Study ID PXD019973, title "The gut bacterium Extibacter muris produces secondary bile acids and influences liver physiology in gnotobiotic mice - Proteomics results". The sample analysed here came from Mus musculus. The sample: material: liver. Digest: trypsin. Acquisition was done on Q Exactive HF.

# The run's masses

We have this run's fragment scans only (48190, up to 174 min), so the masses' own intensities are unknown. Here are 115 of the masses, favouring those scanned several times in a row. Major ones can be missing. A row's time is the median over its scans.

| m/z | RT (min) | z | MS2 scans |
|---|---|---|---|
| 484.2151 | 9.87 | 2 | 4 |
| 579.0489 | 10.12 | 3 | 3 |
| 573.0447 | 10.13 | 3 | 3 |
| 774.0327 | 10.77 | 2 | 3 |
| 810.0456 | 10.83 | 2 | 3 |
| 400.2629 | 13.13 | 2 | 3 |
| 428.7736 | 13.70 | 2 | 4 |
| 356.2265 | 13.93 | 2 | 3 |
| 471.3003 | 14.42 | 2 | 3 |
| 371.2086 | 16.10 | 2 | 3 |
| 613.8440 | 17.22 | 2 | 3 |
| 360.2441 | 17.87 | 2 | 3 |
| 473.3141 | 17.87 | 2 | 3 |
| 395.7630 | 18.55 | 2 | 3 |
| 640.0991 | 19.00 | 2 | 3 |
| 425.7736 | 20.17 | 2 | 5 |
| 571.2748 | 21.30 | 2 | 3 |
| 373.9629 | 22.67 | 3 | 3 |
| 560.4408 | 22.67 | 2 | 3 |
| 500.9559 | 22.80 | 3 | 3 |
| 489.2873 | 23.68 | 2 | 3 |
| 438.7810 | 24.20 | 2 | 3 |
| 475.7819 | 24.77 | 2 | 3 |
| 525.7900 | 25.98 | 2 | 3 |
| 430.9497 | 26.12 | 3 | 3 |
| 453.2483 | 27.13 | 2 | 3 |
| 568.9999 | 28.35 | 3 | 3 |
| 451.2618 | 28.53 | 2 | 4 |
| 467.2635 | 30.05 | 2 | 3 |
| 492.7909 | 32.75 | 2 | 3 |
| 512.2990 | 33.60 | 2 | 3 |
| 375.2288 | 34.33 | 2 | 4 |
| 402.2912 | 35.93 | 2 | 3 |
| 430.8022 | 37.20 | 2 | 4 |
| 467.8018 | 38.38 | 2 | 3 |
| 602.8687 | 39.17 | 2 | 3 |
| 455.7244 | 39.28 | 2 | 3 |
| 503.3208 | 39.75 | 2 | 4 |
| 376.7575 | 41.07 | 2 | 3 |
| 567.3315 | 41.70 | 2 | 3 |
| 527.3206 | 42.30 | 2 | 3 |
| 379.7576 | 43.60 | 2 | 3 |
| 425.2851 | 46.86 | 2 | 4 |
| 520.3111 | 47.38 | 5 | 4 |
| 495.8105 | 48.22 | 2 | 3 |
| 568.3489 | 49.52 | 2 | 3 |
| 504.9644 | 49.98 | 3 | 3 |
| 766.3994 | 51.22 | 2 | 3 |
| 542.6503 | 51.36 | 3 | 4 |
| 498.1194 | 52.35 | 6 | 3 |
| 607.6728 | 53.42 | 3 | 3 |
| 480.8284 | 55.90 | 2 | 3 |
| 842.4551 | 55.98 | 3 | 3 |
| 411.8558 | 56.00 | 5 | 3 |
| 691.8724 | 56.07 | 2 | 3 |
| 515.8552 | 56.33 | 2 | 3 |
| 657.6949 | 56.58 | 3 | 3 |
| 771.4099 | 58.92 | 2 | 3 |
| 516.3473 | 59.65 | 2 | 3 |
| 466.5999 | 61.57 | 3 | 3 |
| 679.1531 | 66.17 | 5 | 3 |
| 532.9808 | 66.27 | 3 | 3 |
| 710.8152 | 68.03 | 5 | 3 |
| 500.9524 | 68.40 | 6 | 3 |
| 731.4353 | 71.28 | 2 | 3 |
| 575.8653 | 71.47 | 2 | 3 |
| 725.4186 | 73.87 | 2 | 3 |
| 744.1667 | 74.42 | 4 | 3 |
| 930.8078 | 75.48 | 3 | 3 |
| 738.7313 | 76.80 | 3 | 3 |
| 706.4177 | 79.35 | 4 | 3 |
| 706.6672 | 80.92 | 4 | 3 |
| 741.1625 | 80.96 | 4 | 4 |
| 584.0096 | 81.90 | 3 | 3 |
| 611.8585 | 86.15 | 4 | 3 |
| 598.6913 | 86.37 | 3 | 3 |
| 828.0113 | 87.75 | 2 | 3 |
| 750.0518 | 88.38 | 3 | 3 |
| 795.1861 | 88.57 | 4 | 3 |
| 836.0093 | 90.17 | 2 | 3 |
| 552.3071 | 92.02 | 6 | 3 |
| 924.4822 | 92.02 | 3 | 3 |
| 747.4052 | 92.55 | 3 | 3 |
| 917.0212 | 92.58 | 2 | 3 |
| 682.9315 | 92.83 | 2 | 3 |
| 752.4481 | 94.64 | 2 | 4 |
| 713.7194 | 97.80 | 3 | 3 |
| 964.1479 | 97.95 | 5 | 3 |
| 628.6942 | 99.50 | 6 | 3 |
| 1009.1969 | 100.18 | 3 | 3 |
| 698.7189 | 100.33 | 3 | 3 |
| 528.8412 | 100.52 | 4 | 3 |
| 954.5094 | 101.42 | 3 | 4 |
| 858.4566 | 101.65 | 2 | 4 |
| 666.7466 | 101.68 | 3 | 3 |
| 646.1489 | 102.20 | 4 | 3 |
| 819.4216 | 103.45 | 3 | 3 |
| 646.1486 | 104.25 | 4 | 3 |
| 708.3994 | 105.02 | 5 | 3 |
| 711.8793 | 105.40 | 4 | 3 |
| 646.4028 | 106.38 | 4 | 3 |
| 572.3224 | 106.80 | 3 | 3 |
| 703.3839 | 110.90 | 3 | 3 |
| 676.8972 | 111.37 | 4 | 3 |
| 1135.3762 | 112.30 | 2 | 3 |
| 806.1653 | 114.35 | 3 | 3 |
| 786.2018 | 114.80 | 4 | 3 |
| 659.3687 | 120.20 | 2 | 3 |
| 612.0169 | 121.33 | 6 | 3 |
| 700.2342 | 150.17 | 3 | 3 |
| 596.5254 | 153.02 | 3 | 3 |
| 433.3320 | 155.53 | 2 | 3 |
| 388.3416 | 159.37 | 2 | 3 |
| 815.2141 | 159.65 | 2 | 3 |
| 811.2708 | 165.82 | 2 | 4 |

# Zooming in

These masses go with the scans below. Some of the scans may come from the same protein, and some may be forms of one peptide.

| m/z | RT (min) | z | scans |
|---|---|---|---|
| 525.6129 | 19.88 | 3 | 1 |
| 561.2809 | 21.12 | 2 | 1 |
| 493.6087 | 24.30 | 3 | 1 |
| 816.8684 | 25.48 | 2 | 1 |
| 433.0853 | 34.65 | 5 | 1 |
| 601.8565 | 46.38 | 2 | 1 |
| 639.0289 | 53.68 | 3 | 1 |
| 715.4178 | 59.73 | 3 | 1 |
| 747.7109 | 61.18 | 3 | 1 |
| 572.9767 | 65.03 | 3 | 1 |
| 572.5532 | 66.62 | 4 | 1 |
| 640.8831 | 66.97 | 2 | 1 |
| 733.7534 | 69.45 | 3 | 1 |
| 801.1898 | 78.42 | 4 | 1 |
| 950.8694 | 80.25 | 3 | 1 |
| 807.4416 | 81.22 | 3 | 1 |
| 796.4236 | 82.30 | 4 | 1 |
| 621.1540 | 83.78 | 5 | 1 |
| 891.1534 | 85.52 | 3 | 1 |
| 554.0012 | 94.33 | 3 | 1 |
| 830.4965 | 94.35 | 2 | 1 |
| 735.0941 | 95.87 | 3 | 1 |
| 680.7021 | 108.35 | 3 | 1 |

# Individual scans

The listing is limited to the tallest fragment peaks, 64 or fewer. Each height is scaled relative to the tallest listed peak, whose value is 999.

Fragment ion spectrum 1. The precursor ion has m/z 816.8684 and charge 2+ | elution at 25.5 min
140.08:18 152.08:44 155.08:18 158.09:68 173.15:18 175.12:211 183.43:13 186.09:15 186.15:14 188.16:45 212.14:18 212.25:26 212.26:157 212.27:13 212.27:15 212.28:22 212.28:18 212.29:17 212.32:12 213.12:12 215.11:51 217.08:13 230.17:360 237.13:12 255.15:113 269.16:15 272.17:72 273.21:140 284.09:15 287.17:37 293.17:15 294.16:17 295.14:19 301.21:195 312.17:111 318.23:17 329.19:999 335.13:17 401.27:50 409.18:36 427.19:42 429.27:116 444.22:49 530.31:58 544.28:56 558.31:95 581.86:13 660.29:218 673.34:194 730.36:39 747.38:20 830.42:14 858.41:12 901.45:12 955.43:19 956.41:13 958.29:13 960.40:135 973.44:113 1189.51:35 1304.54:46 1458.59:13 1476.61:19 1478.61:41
Putative peptide: [TMT6plex]-AQEDGQDSEDGPR
Match confidence: very high, 99%
Protein: Hepatoma-derived growth factor-related protein 2 (Hdgfl2, Q3UMU9)
Identified fragments:
y1	175.12
y2	272.17
y3	329.19
y4	444.22
y6	660.29
y9	960.40
b1	301.21
b2	429.27
b3	558.31
b4	673.34
b5	730.36
b6	858.41
b7	973.44
b9	1189.51
b10	1304.54
y1-NH3	158.09
y2-NH3	255.15
y3-NH3	312.17
y4-NH3	427.19
b7-H2O	955.43
b7-NH3	956.41
a1	273.21
a2	401.27
a3	530.31
a6	830.42
int. GP	155.08
int. GQ	186.09
int. SE	217.08
cleaved tag	230.17

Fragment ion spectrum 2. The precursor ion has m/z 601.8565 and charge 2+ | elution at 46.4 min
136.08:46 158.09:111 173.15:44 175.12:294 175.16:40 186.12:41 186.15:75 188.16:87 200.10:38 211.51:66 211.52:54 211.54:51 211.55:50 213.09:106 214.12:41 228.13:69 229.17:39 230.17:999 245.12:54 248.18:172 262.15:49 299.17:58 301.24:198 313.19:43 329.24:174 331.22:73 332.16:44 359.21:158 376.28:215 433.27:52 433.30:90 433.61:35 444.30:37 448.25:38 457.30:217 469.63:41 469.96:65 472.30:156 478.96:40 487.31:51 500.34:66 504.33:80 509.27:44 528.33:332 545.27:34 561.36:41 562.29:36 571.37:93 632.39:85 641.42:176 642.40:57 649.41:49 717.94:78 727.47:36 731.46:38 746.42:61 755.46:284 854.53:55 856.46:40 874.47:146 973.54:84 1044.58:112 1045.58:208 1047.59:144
Putative peptide: [TMT6plex]-VQAINVSSR
Match confidence: very high, 99%
Protein: EF-hand domain-containing protein D2 (Efhd2, Q9D8Y0)
Identified fragments:
y1	175.12
y2	262.15
y4	448.25
y5	562.29
y7	746.42
y8	874.47
b1	329.24
b2	457.30
b3	528.33
b4	641.42
b5	755.46
b6	854.53
y1-NH3	158.09
y2-NH3	245.12
y3-NH3	332.16
y5-NH3	545.27
y8-H2O	856.46
a1	301.24
a3	500.34
a5	727.47
int. AIN	299.17
int. QAI	313.19
cleaved tag	230.17
Likely co-fragmented peptide: [TMT6plex]-ELVAQGK[TMT6plex], charge 2, m/z 601.88; its peaks: y1 376.28, y2 433.30, b2 472.30, y3 561.36, b3 571.37, y4 632.39, b4 642.40, y5 731.46

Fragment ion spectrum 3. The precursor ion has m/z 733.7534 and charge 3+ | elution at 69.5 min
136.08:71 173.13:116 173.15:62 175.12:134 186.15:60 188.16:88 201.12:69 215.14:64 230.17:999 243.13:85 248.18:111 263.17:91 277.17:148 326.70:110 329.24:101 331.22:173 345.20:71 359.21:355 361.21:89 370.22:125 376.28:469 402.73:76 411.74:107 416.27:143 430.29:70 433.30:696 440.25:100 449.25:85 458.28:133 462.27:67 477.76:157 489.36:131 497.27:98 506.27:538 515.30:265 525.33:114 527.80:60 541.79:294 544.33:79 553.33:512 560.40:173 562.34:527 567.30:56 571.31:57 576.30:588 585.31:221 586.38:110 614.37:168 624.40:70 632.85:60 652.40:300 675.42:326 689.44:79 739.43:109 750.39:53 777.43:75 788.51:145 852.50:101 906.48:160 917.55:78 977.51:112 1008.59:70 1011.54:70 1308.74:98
Putative peptide: [TMT6plex]-VSHVSTGGGASLELLEGK[TMT6plex]
Match confidence: very high, 99%
Protein: Phosphoglycerate kinase 1 (Pgk1, P09411) (or a close relative)
Identified fragments:
y1	376.28
y2	433.30
y3	562.34
y4	675.42
y5	788.51
y6	917.55
b1	329.24
b2	416.27
b3	553.33
b3++	277.17
b4	652.40
b4++	326.70
b5	739.43
b5++	370.22
b7++	449.25
b8++	477.76
b9	1011.54
b9++	506.27
b10++	541.79
b11++	585.31
y3-H2O	544.33
b5-H2O++	361.21
b6-H2O++	411.74
b7-H2O++	440.25
b9-H2O++	497.27
b11-H2O++	576.30
b12-H2O++	632.85
a3	525.33
a4	624.40
int. SL-CO	173.13
int. SL	201.12
int. LE-CO	215.14
int. LE	243.13
cleaved tag	230.17

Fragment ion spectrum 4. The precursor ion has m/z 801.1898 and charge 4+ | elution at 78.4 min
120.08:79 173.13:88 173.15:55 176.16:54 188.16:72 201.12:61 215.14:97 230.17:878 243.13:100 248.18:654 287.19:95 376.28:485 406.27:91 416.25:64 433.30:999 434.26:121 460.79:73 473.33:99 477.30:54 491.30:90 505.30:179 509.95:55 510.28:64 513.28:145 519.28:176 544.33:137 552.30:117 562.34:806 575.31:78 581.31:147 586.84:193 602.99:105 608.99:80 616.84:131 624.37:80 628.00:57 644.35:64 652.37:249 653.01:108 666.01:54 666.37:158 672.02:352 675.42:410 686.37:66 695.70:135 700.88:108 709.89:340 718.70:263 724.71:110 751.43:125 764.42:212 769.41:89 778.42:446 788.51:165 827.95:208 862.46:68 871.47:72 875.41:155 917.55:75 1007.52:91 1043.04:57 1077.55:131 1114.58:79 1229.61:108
Against scan 3, this peptide measures about 1002.49 Da heavier. Shared peaks include that scan's y1, y2, y3, y4, y5 and y6. Moved by the same mass, divided by the ion's charge: that scan's b3++ to 778.42 (b9++ here), b4++ to 827.95 (b10++ here), b5++ to 871.47 (b11++ here), b9++ to 1007.52 (b15++ here), b10++ to 1043.04 (b16++ here).
Putative peptide: [TMT6plex]-WNTEDK[TMT6plex]VSHVSTGGGASLELLEGK[TMT6plex]
Match confidence: very high, 99%
Protein: Phosphoglycerate kinase 1 (Pgk1, P09411)
Identified fragments:
y1	376.28
y2	433.30
y3	562.34
y4	675.42
y5	788.51
y6	917.55
b1	416.25
b5	875.41
b6++	616.84
b7++	666.37
b8++	709.89
b9++	778.42
b9+++	519.28
b10++	827.95
b10+++	552.30
b11++	871.47
b11+++	581.31
b14+++	653.01
b15++	1007.52
b15+++	672.02
b16++	1043.04
b16+++	695.70
b17+++	724.71
y3-H2O	544.33
b8-H2O++	700.88
b9-H2O++	769.41
b11-H2O++	862.46
b17-H2O++	1077.55
int. SL-CO	173.13
int. SL	201.12
int. LE-CO	215.14
int. LE	243.13
cleaved tag	230.17

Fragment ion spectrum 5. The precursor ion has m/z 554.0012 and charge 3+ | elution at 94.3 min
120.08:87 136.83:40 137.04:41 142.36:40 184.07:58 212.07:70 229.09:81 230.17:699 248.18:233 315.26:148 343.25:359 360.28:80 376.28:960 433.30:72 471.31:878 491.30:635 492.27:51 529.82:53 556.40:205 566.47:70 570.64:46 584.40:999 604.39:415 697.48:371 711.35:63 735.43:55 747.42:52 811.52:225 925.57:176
Putative peptide: [TMT6plex]-IQLINNMLDK[TMT6plex]
Match confidence: very high, 99%
Protein: Phosphoglycerate kinase 1 (Pgk1, P09411)
Identified fragments:
y1	376.28
y2	491.30
y3	604.39
y4	735.43
b1	343.25
b2	471.31
b3	584.40
b4	697.48
b5	811.52
b6	925.57
a1	315.26
a3	556.40
int. NN	229.09
cleaved tag	230.17

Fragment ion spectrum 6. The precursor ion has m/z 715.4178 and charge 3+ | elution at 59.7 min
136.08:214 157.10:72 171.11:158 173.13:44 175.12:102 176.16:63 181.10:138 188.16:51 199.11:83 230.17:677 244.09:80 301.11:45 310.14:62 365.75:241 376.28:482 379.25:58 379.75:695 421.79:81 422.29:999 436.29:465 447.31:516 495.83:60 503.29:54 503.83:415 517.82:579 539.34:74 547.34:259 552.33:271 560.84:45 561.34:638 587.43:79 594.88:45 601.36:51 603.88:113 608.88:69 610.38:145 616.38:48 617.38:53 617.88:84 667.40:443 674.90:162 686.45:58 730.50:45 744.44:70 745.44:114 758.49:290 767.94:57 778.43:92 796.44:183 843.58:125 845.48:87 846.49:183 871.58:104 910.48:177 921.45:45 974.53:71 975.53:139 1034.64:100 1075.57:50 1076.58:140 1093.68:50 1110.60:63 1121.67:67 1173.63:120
Putative peptide: [TMT6plex]-K[TMT6plex]GNIYSLNEGYAK[TMT6plex]
Match confidence: very high, 99%
Protein: Fructose-1,6-bisphosphatase 1 (Fbp1, Q9QXD6)
Identified fragments:
y1	376.28
y2	447.31
y3	610.38
y4	667.40
y5	796.44
y6	910.48
y8	1110.60
b1	587.43
b3	758.49
b3++	379.75
b4	871.58
b4++	436.29
b5	1034.64
b5++	517.82
b6	1121.67
b6++	561.34
b7++	617.88
b8++	674.90
b10++	767.94
y5-H2O	778.43
b6-H2O++	552.33
b7-H2O++	608.88
a3	730.50
a4	843.58
a6	1093.68
int. NE	244.09
int. NEG	301.11
immonium Y	136.08
cleaved tag	230.17

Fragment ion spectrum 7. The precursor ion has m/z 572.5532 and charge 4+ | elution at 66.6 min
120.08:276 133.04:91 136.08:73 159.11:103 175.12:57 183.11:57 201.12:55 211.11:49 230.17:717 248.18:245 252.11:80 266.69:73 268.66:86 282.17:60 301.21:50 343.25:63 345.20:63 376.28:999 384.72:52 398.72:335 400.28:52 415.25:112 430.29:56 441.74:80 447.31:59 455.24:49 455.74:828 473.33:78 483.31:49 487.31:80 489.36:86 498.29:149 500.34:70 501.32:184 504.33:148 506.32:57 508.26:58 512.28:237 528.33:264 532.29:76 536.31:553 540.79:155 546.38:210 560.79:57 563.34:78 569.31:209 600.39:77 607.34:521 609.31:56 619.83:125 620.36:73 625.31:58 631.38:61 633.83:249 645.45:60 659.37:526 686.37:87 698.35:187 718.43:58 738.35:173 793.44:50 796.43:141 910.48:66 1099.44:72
Putative peptide: [TMT6plex]-ANLMHNLGGEEVSVAC[Carbamidomethyl]K[TMT6plex]
Match confidence: very high, 99%
Protein: Alpha-2-HS-glycoprotein (Ahsg, P29699)
Identified fragments:
y1	376.28
y2	536.31
y2++	268.66
y3	607.34
y5	793.44
b1	301.21
b2	415.25
b3	528.33
b4	659.37
b5	796.43
b5++	398.72
b6	910.48
b6++	455.74
b7++	512.28
b8++	540.79
b9++	569.31
b10++	633.83
b11++	698.35
y4-NH3++	345.20
b9-NH3++	560.79
b10-NH3++	625.31
a3	500.34
a4	631.38
int. HN	252.11
immonium C(cam)	133.04
cleaved tag	230.17

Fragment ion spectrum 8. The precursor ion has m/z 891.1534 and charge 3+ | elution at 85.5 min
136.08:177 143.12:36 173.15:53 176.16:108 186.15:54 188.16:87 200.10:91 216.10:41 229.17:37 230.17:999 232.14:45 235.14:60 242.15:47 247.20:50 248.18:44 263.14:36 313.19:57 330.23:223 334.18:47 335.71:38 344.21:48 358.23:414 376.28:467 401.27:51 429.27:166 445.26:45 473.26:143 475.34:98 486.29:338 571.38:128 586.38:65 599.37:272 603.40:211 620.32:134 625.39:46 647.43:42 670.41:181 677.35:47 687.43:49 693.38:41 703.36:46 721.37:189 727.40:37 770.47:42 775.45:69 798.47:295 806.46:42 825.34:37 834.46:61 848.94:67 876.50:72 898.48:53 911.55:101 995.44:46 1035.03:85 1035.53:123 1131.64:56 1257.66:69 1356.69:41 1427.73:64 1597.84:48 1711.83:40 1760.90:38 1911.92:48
Putative peptide: [TMT6plex]-QAGIAQLYGIAGSTNVTGDQVK[TMT6plex] + a sodium ion in place of a proton (+21.982 Da) (site open)
Match confidence: high, 90%
Protein: Fructose-1,6-bisphosphatase 1 (Fbp1, Q9QXD6)
Identified fragments:
y1	376.28
y2	475.34
y3	603.40
y6	898.48
y11	1356.69
y12	1427.73
y14	1597.84
y15	1760.90
b1	358.23
b2	429.27
b3	486.29
b4	599.37
b5	670.41
b6	798.47
b7	911.55
b9	1131.64
y3-NH3	586.38
a1	330.23
a2	401.27
a4	571.38
a6	770.47
int. AQ	200.10
int. TN	216.10
int. QL	242.15
int. IAQ	313.19
int. LYG	334.18
immonium Y	136.08
cleaved tag	230.17

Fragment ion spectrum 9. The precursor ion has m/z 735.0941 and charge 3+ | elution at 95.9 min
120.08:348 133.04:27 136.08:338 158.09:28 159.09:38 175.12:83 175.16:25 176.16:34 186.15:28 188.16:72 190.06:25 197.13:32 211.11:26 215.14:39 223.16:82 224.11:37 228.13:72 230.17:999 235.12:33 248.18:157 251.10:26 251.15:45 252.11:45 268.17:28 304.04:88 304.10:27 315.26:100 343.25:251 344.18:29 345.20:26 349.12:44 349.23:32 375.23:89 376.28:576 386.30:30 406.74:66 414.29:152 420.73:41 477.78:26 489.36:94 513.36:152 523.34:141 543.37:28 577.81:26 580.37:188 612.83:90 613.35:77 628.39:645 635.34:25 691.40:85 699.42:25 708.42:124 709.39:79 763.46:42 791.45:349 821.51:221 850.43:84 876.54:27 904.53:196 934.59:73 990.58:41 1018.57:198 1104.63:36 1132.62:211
Putative peptide: [TMT6plex]-LAVDYLNNHLLQGFK[TMT6plex]
Match confidence: very high, 99%
Protein: Alpha-2-HS-glycoprotein (Ahsg, P29699)
Identified fragments:
y1	376.28
y2	523.34
y3	580.37
y4	708.42
y5	821.51
y6	934.59
b1	343.25
b2	414.29
b3	513.36
b4	628.39
b5	791.45
b6	904.53
b7	1018.57
b8	1132.62
b9++	635.34
y4-NH3	691.40
a1	315.26
a2	386.30
a5	763.46
a6	876.54
a7	990.58
a8	1104.63
int. HL-CO	223.16
int. NH-CO	224.11
int. LN	228.13
int. HL	251.15
int. NH	252.11
immonium F	120.08
immonium Y	136.08
cleaved tag	230.17

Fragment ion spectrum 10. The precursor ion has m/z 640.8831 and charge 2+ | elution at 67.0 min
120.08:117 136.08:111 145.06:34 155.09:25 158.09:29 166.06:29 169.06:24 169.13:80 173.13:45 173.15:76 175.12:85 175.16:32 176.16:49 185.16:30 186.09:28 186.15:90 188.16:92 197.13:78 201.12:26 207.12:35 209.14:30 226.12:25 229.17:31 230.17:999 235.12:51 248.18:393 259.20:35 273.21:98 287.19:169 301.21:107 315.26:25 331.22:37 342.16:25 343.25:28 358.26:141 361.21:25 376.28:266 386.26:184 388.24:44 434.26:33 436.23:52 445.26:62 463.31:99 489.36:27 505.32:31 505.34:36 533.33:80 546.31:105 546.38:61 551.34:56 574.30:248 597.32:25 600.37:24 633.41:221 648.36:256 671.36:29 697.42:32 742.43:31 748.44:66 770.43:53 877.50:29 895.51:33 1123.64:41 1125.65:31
Putative peptide: [TMT6plex]-GVFN[Deamidated]SGLK[TMT6plex]
Match confidence: very high, 99%
Protein: Succinate--CoA ligase [GDP-forming] subunit beta, mitochondrial (Suclg2, Q9Z2I8)
Identified fragments:
y1	376.28
y2	489.36
y3	546.38
y4	633.41
y5	748.44
y6	895.51
b1	287.19
b2	386.26
b3	533.33
b4	648.36
y6-H2O	877.50
a1	259.20
a2	358.26
a3	505.34
immonium F	120.08
cleaved tag	230.17

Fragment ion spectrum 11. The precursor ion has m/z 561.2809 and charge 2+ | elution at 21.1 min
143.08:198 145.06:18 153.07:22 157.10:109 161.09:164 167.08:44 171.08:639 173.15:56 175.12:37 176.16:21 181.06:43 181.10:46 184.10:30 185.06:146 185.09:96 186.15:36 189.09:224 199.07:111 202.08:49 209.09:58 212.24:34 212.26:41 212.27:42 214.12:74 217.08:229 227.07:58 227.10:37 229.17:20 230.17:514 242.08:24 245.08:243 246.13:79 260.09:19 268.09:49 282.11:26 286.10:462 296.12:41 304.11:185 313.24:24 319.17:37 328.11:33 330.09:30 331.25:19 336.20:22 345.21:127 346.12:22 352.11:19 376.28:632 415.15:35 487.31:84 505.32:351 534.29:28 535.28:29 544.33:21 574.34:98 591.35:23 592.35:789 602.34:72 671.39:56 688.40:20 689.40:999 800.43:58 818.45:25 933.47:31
Putative peptide: STDEPSEK[TMT6plex]
Match confidence: very high, 99%
Protein: Fructose-1,6-bisphosphatase 1 (Fbp1, Q9QXD6)
Identified fragments:
y1	376.28
y2	505.32
y3	592.35
y4	689.40
y4++	345.21
y5	818.45
y6	933.47
b2	189.09
b3	304.11
y2-H2O	487.31
y3-H2O	574.34
y4-H2O	671.39
y4-H2O++	336.20
y5-H2O	800.43
b2-H2O	171.08
b3-H2O	286.10
b4-H2O	415.15
a2	161.09
int. PS-CO	157.10
int. PS-H2O	167.08
int. PS	185.09
int. TD-H2O	199.07
int. EP-H2O	209.09
int. TD	217.08
int. DE-H2O	227.07
int. EP	227.10
int. DE	245.08
int. TDE-H2O	328.11
int. TDE	346.12
cleaved tag	230.17

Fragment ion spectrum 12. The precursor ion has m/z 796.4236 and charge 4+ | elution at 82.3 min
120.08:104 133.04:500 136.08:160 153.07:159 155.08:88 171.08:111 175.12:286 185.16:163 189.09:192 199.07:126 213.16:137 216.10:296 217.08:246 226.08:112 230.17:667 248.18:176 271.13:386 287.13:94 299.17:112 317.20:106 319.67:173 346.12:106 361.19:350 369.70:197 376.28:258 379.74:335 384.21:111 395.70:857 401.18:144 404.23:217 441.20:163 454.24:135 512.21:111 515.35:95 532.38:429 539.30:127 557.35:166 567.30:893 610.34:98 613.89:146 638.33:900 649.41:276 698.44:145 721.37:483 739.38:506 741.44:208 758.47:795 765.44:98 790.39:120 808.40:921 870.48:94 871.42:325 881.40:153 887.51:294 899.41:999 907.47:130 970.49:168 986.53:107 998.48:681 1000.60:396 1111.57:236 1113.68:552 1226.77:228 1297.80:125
Putative peptide: [TMT6plex]-SSYATC[Carbamidomethyl]VLVSEENTNAIIIEPEK[TMT6plex]R picked at isotope +1
Match confidence: low, 50%
Runners-up: [TMT6plex]-SSYATC[Carbamidomethyl]VLVSEENTN[Deamidated]AIIIEPEK[TMT6plex]R, very low, 25%; [TMT6plex]-SSYATC[Carbamidomethyl]VLVSEEN[Deamidated]TNAIIIEPEK[TMT6plex]R, very low, 10%
Protein: Fructose-1,6-bisphosphatase 1 (Fbp1, Q9QXD6)
Identified fragments for the leading candidate:
y1	175.12
y2	532.38
y4	758.47
y4++	379.74
y5	887.51
y6	1000.60
y7	1113.68
y7++	557.35
y8	1226.77
y8++	613.89
y9	1297.80
y9++	649.41
y15++	986.53
b1	317.20
b2	404.23
b3	567.30
b4	638.33
b5	739.38
b6	899.41
b7	998.48
b8	1111.57
y2-NH3	515.35
y4-NH3	741.44
y5-NH3	870.48
b5-H2O	721.37
b6-H2O	881.40
a3	539.30
a4	610.34
a6	871.42
a7	970.49
int. VL-CO	185.16
int. SE-CO	189.09
int. SE-H2O	199.07
int. VL	213.16
int. NT	216.10
int. SE	217.08
int. TNA	287.13
int. NAI	299.17
int. SEE	346.12
int. NTNA	401.18
immonium C(cam)	133.04
immonium Y	136.08
cleaved tag	230.17

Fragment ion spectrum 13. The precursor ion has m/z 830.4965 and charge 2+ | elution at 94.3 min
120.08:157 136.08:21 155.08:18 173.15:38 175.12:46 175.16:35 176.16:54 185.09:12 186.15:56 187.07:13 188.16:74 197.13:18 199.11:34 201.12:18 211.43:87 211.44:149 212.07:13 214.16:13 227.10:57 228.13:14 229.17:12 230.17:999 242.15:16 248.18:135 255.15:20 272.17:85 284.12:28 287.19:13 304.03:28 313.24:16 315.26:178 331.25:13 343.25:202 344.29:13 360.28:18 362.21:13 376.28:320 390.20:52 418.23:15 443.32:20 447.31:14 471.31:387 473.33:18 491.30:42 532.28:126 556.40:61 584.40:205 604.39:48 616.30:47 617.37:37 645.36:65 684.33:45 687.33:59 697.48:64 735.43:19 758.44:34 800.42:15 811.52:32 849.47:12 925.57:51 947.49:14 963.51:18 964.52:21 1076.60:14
The same neutral mass as scan 5, in a different charge state and at about the same time. The peaks in common include that scan's b3, b4, b5, b6, y1, y2, y3 and y4.
Putative peptide: [TMT6plex]-IQLINNMLDK[TMT6plex]
Match confidence: very high, 99%
Protein: Phosphoglycerate kinase 1 (Pgk1, P09411)
Identified fragments:
y1	376.28
y2	491.30
y3	604.39
y4	735.43
y5	849.47
y6	963.51
y7	1076.60
b1	343.25
b2	471.31
b3	584.40
b4	697.48
b5	811.52
b6	925.57
a1	315.26
a2	443.32
a3	556.40
cleaved tag	230.17
y6 isotope	964.52

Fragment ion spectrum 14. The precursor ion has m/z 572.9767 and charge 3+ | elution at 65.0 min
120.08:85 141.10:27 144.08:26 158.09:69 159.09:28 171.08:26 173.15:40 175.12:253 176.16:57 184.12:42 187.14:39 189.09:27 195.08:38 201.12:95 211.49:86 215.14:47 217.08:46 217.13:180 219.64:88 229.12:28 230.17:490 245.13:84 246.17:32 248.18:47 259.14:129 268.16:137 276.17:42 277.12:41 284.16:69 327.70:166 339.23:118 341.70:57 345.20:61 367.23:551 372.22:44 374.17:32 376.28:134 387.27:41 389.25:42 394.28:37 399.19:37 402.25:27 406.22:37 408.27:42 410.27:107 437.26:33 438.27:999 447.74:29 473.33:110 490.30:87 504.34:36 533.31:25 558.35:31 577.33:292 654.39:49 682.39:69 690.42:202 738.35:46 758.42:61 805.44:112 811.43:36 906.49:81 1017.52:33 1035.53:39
Putative peptide: [TMT6plex]-HAPFETDISTLTR
Match confidence: very high, 99%
Protein: Fructose-1,6-bisphosphatase 1 (Fbp1, Q9QXD6)
Identified fragments:
y1	175.12
y2	276.17
y3	389.25
y4	490.30
y5	577.33
y6	690.42
y7	805.44
y8	906.49
y9	1035.53
b1	367.23
b1++	184.12
b2	438.27
b2++	219.64
b3++	268.16
b4	682.39
b4++	341.70
b5	811.43
b5++	406.22
y1-NH3	158.09
y2-NH3	259.14
y3-NH3	372.22
y9-H2O	1017.52
b6-H2O++	447.74
a1	339.23
a2	410.27
a4	654.39
int. ST-H2O	171.08
int. TL-CO	187.14
int. ST	189.09
int. IS	201.12
int. TL	215.14
int. TD	217.08
int. PF-CO	217.13
int. DI	229.12
int. PF	245.13
int. FE	277.12
int. PFE	374.17
immonium F	120.08
cleaved tag	230.17

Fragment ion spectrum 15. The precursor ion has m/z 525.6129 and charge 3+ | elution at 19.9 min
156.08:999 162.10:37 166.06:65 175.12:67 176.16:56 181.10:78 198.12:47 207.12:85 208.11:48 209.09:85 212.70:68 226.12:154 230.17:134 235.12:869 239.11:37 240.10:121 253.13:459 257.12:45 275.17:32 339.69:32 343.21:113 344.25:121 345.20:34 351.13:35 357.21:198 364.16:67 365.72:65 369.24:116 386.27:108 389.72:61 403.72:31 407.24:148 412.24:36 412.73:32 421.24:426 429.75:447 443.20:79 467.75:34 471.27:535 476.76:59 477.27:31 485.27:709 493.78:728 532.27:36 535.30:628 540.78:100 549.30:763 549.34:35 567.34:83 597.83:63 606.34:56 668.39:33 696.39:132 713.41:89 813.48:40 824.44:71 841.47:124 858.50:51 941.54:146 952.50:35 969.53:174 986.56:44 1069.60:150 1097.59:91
Putative peptide: [TMT6plex]-RPTEQQQPQPH
Match confidence: very high, 99%
Protein: LIM and SH3 domain protein 1 (Lasp1, Q61792)
Identified fragments:
y1	156.08
y2	253.13
b1	386.27
b4	713.41
b4++	357.21
b5	841.47
b5++	421.24
b6	969.53
b6++	485.27
b7	1097.59
b7++	549.30
b8++	597.83
y2-H2O	235.12
y3-NH3	364.16
b3-NH3	567.34
b4-NH3	696.39
b5-NH3	824.44
b5-H2O++	412.24
b5-NH3++	412.73
b6-NH3	952.50
b6-NH3++	476.76
b7-NH3++	540.78
a5	813.48
a6	941.54
a7	1069.60
int. QP-CO	198.12
int. QP	226.12
int. QQ	257.12
cleaved tag	230.17

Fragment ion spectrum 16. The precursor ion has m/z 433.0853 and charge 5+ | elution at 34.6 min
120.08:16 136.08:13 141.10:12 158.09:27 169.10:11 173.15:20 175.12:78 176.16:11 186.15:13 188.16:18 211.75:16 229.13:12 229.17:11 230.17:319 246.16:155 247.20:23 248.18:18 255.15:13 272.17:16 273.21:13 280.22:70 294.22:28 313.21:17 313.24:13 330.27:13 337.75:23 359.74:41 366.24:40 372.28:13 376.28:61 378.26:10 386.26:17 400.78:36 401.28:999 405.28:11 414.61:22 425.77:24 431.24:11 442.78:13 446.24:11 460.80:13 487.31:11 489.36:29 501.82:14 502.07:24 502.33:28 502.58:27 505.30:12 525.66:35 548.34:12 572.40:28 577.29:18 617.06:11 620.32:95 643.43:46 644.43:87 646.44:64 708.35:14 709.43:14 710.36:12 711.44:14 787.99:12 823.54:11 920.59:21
Putative peptide: [TMT6plex]-K[TMT6plex]PAEK[TMT6plex]PPPK[TMT6plex]PR
Match confidence: high, 90%
Protein: Hepatoma-derived growth factor-related protein 2 (Hdgfl2, Q3UMU9)
Identified fragments:
y1	175.12
y2	272.17
y5	823.54
y6	920.59
y6++	460.80
y10++	787.99
y10+++	525.66
b1++	294.22
b3++	378.26
b4++	442.78
b5+++	414.61
y1-NH3	158.09
y2-NH3	255.15
cleaved tag	230.17

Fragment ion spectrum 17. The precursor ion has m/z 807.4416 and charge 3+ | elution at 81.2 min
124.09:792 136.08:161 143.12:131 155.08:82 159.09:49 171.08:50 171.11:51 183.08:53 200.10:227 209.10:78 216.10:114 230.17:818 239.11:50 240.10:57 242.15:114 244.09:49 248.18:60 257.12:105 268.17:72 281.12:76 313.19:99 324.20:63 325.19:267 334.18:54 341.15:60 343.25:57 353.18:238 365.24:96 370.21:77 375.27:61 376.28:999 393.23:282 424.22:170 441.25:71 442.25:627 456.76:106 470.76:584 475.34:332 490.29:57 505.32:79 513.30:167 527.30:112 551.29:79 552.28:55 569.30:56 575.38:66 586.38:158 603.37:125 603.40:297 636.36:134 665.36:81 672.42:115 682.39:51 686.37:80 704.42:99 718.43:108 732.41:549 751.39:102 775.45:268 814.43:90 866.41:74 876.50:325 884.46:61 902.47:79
Compared with scan 8, this peptide measures about 251.14 Da lighter. Shared peaks include that scan's y1, y2 and y3.
Putative peptide: QAGIAQLYGIAGSTNVTGDQVK[TMT6plex]
Match confidence: very high, 99%
Protein: Fructose-1,6-bisphosphatase 1 (Fbp1, Q9QXD6)
Identified fragments:
y1	376.28
y2	475.34
y3	603.40
y4	718.43
y5	775.45
y6	876.50
b2	200.10
b3	257.12
b4	370.21
b5	441.25
b6	569.30
b7	682.39
b9	902.47
y3-NH3	586.38
b2-NH3	183.08
b3-H2O	239.11
b3-NH3	240.10
b4-NH3	353.18
b5-NH3	424.22
b6-H2O	551.29
b6-NH3	552.28
b7-NH3	665.36
b9-H2O	884.46
int. AGS	216.10
int. AGI	242.15
int. IAQ	313.19
int. LYG	334.18
immonium Y	136.08
cleaved tag	230.17

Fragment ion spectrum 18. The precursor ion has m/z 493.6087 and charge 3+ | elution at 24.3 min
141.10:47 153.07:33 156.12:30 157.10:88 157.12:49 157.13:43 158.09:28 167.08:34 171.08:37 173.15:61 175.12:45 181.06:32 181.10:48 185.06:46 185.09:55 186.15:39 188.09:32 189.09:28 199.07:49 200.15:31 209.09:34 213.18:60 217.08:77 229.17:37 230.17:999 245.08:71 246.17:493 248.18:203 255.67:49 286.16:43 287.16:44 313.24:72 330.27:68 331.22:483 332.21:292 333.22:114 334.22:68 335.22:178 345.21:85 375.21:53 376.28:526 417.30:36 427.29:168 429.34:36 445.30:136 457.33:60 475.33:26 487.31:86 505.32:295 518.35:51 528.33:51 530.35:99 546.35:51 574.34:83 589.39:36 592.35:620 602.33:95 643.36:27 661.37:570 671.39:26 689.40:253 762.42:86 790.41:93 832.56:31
Relative to scan 11, the neutral mass is about 357.26 Da heavier. The peaks in common include that scan's y1, y2, y3, y4 and y4++. Moved by the same mass: scan 11's b2 to 546.35 (b3 here), b3 to 661.37 (b4 here).
Putative peptide: K[TMT6plex]STDEPSEK[TMT6plex]
Match confidence: high, 95%
Protein: Fructose-1,6-bisphosphatase 1 (Fbp1, Q9QXD6)
Identified fragments:
y1	376.28
y2	505.32
y3	592.35
y4	689.40
y4++	345.21
b2	445.30
b3	546.35
b4	661.37
b5	790.41
y2-H2O	487.31
y3-H2O	574.34
y4-H2O	671.39
b2-H2O	427.29
b3-H2O	528.33
b4-H2O	643.36
a1	330.27
a2	417.30
a3	518.35
a5	762.42
int. PS-CO	157.10
int. PS-H2O	167.08
int. ST-H2O	171.08
int. PS	185.09
int. ST	189.09
int. TD-H2O	199.07
int. TD	217.08
int. DE	245.08
cleaved tag	230.17

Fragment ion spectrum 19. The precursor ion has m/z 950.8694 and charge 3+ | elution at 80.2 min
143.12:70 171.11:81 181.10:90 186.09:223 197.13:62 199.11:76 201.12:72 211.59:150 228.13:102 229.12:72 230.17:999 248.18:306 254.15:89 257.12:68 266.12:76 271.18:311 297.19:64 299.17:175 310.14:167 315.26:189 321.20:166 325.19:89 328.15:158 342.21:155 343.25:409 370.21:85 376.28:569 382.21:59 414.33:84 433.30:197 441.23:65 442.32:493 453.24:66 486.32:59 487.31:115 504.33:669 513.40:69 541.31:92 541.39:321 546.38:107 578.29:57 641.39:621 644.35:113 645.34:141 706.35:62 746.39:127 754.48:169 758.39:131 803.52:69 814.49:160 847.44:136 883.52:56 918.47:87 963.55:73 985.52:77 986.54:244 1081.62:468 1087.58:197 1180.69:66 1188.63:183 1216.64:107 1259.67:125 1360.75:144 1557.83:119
Putative peptide: AGGLATTGDK[TMT6plex]DILDIVPTEIHQK[TMT6plex]
Match confidence: very high, 99%
Protein: Fructose-1,6-bisphosphatase 1 (Fbp1, Q9QXD6)
Identified fragments:
y1	376.28
y2	504.33
y3	641.39
y3++	321.20
y4	754.48
y5	883.52
y7	1081.62
y7++	541.31
y8	1180.69
b3	186.09
b4	299.17
b5	370.21
b11	1216.64
b14	1557.83
y2-H2O	486.32
y2-NH3	487.31
b6-H2O	453.24
a4	271.18
a5	342.21
int. GGL	228.13
int. PTE-H2O	310.14
int. PTE	328.15
int. PTEI	441.23
int. PTEIH	578.29
int. GDK[TMT6plex]D	645.34
int. PTEIHQ	706.35
cleaved tag	230.17

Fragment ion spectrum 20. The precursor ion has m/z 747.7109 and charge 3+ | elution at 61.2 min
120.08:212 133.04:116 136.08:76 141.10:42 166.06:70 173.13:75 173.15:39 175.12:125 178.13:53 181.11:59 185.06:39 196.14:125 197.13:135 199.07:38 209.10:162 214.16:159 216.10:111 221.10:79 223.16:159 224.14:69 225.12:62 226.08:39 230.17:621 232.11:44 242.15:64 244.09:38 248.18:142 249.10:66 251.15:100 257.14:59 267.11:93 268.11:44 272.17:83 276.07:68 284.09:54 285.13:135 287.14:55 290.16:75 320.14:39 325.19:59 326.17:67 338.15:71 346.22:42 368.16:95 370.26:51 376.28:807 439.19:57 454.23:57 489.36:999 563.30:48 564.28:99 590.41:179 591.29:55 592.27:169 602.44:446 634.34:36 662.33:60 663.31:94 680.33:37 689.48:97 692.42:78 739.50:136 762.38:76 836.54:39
Putative peptide: QLTEHAVEGDC[Carbamidomethyl]DFHILK[TMT6plex]
Match confidence: high, 90%
Protein: Alpha-2-HS-glycoprotein (Ahsg, P29699)
Identified fragments:
y1	376.28
y2	489.36
y3	602.44
y4	739.50
y4++	370.26
b2	242.15
b6	680.33
b2-H2O	224.14
b2-NH3	225.12
b3-H2O	325.19
b3-NH3	326.17
b4-H2O	454.23
b5-H2O	591.29
b5-NH3	592.27
b6-H2O	662.33
b6-NH3	663.31
b7-NH3	762.38
a2	214.16
int. HA-CO	181.11
int. HA	209.10
int. HI-CO	223.16
int. EH-H2O	249.10
int. HI	251.15
int. FH-CO	257.14
int. EH	267.11
int. DC[Carbamidomethyl]	276.07
int. FH	285.13
int. EHA-H2O	320.14
int. EHA	338.15
int. TEH	368.16
int. TEHA	439.19
immonium F	120.08
immonium C(cam)	133.04
cleaved tag	230.17

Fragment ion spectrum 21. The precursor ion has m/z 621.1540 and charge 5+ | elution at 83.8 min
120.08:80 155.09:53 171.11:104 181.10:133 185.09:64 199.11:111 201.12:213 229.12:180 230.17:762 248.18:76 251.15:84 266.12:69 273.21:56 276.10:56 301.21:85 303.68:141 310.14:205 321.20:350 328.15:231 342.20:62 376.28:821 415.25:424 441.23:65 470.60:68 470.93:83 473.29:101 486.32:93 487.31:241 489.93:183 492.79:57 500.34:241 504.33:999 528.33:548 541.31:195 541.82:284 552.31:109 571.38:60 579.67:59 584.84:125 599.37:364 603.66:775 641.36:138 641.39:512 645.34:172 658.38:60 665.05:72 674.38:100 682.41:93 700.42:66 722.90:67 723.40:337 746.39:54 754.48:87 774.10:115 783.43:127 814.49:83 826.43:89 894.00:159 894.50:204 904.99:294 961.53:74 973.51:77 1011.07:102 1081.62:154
Compared with scan 19, this peptide measures about 251.15 Da heavier. Shared peaks include scan 19's y1, y2, y3, y3++, y4, y7 and y7++.
Putative peptide: [TMT6plex]-AGGLATTGDK[TMT6plex]DILDIVPTEIHQK[TMT6plex] with a sodium ion in place of a proton (+21.982 Da); the site is not settled
Match confidence: high, 90%
Protein: Fructose-1,6-bisphosphatase 1 (Fbp1, Q9QXD6)
Identified fragments:
y1	376.28
y2	504.33
y3	641.39
y3++	321.20
y4	754.48
y6++	492.79
y7	1081.62
y7++	541.31
b1	301.21
b3	415.25
b4	528.33
b5	599.37
b6	700.42
b9	973.51
b11++	723.40
b14++	904.99
b15++	961.53
b16++	1011.07
y2-H2O	486.32
y2-NH3	487.31
b6-H2O	682.41
a1	273.21
a4	500.34
a5	571.38
int. GL	171.11
int. PT-H2O	181.10
int. PT	199.11
int. DI-CO	201.12
int. DI	229.12
int. IH	251.15
int. HQ	266.12
int. PTE-H2O	310.14
int. PTE	328.15
int. DIL	342.20
int. PTEI	441.23
int. DK[TMT6plex]	473.29
int. GDK[TMT6plex]D	645.34
cleaved tag	230.17

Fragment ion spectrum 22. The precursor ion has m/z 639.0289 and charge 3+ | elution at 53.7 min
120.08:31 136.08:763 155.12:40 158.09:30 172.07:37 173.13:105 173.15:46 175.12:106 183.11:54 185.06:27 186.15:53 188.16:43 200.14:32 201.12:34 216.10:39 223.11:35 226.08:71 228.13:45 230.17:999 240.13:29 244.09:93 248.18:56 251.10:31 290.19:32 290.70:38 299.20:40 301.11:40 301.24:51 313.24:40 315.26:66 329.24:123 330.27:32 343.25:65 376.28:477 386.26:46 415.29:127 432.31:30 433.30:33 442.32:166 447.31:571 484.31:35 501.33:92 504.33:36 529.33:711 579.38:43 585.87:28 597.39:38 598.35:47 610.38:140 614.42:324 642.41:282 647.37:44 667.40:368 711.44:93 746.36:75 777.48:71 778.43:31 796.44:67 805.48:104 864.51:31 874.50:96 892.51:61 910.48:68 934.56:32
Compared with scan 6, the neutral mass is about 229.17 Da lighter. The peaks in common include that scan's y1, y2, y3, y4, y5 and y6. Shifted by that mass: scan 6's b3 to 529.33, b4 to 642.41, b5 to 805.48, b6 to 892.51.
Putative peptide: K[TMT6plex]GNIYSLNEGYAK[TMT6plex]
Match confidence: very high, 98%
Protein: Fructose-1,6-bisphosphatase 1 (Fbp1, Q9QXD6)
Identified fragments:
y1	376.28
y2	447.31
y3	610.38
y4	667.40
y5	796.44
y6	910.48
b2	415.29
b3	529.33
b4	642.41
b5	805.48
b6	892.51
y5-H2O	778.43
b6-H2O	874.50
a1	330.27
a3	501.33
a4	614.42
a5	777.48
a6	864.51
int. GN	172.07
int. SL-CO	173.13
int. SL-H2O	183.11
int. NI-CO	200.14
int. SL	201.12
int. NE-CO	216.10
int. YS-CO	223.11
int. NE-H2O	226.08
int. NI	228.13
int. NE	244.09
int. YS	251.10
int. NEG	301.11
immonium Y	136.08
cleaved tag	230.17

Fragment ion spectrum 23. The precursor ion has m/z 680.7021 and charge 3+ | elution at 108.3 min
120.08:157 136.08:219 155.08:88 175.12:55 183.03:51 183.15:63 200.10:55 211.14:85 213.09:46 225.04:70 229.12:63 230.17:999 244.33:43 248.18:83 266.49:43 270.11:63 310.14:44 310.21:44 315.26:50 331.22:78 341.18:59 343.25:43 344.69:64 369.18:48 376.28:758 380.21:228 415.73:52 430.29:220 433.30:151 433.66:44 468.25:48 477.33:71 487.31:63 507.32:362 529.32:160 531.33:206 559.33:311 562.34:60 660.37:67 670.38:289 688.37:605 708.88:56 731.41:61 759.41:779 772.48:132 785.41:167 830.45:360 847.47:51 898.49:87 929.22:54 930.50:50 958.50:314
Putative peptide: [TMT6plex]-TVEEAAQLALDYMK[TMT6plex]
Match confidence: high, 90%
Protein: Isoaspartyl peptidase/L-asparaginase (Asrgl1, Q8C0M9)
Identified fragments:
y1	376.28
y2	507.32
y3	670.38
y4	785.41
y5	898.49
b1	331.22
b2	430.29
b3	559.33
b4	688.37
b5	759.41
b6	830.45
b7	958.50
a3	531.33
a4	660.37
a5	731.41
a7	930.50
int. AQ	200.10
int. VE	229.12
immonium Y	136.08
cleaved tag	230.17

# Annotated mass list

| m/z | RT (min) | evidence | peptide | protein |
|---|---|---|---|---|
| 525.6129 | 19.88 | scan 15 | [TMT6plex]-RPTEQQQPQPH | Lasp1 |
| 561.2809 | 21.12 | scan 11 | STDEPSEK[TMT6plex] | Fbp1 |
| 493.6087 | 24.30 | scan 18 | K[TMT6plex]STDEPSEK[TMT6plex] | Fbp1 |
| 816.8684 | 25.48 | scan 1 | [TMT6plex]-AQEDGQDSEDGPR | Hdgfl2 |
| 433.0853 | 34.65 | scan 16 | [TMT6plex]-K[TMT6plex]PAEK[TMT6plex]PPPK[TMT6plex]PR | Hdgfl2 |
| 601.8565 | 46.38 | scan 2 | [TMT6plex]-VQAINVSSR | Efhd2 |
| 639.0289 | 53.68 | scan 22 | K[TMT6plex]GNIYSLNEGYAK[TMT6plex] | Fbp1 |
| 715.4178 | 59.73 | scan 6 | [TMT6plex]-K[TMT6plex]GNIYSLNEGYAK[TMT6plex] | Fbp1 |
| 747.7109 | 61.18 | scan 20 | QLTEHAVEGDC[Carbamidomethyl]DFHILK[TMT6plex] | Ahsg |
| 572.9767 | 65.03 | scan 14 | [TMT6plex]-HAPFETDISTLTR | Fbp1 |
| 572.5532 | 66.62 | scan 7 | [TMT6plex]-ANLMHNLGGEEVSVAC[Carbamidomethyl]K[TMT6plex] | Ahsg |
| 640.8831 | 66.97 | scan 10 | [TMT6plex]-GVFN[Deamidated]SGLK[TMT6plex] | Suclg2 |
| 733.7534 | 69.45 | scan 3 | [TMT6plex]-VSHVSTGGGASLELLEGK[TMT6plex] | Pgk1 (or a close relative) |
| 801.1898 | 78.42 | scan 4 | [TMT6plex]-WNTEDK[TMT6plex]VSHVSTGGGASLELLEGK[TMT6plex] | Pgk1 |
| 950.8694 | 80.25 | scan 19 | AGGLATTGDK[TMT6plex]DILDIVPTEIHQK[TMT6plex] | Fbp1 |
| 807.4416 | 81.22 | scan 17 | QAGIAQLYGIAGSTNVTGDQVK[TMT6plex] | Fbp1 |
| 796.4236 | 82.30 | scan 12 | [TMT6plex]-SSYATC[Carbamidomethyl]VLVSEENTNAIIIEPEK[TMT6plex]R picked at isotope +1 (modification uncertain) | Fbp1 |
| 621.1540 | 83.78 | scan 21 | [TMT6plex]-AGGLATTGDK[TMT6plex]DILDIVPTEIHQK[TMT6plex], carrying a sodium ion in place of a proton (+21.982 Da) at an undetermined site | Fbp1 |
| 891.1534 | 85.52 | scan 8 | [TMT6plex]-QAGIAQLYGIAGSTNVTGDQVK[TMT6plex] plus a sodium ion in place of a proton (+21.982 Da), site not determined | Fbp1 |
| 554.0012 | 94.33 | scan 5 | [TMT6plex]-IQLINNMLDK[TMT6plex] | Pgk1 |
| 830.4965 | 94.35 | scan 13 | [TMT6plex]-IQLINNMLDK[TMT6plex] | Pgk1 |
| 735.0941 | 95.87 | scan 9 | [TMT6plex]-LAVDYLNNHLLQGFK[TMT6plex] | Ahsg |
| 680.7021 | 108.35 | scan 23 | [TMT6plex]-TVEEAAQLALDYMK[TMT6plex] | Asrgl1 |

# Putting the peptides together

- Scans 1 and 16: 2 peptides of Hepatoma-derived growth factor-related protein 2 (Hdgfl2, Q3UMU9). These scans cover residues 280-290 and 613-625 of its 669 residues.
- Scans 3, 4, 5 and 13: 3 peptides of Phosphoglycerate kinase 1 (Pgk1, P09411). These scans cover residues 221-230 and 383-406 of its 417 residues. 1 of the peptides could also come from a close relative.
- Scans 6, 8, 11, 12, 14, 17, 18, 19, 21 and 22: 7 peptides of Fructose-1,6-bisphosphatase 1 (Fbp1, Q9QXD6). These scans cover residues 4-16, 51-72, 88-111, 143-151, 206-218 and 292-314 of its 338 residues.
- Scans 7, 9 and 20: 3 peptides of Alpha-2-HS-glycoprotein (Ahsg, P29699). These scans cover residues 43-57, 104-120 and 232-248 of its 345 residues.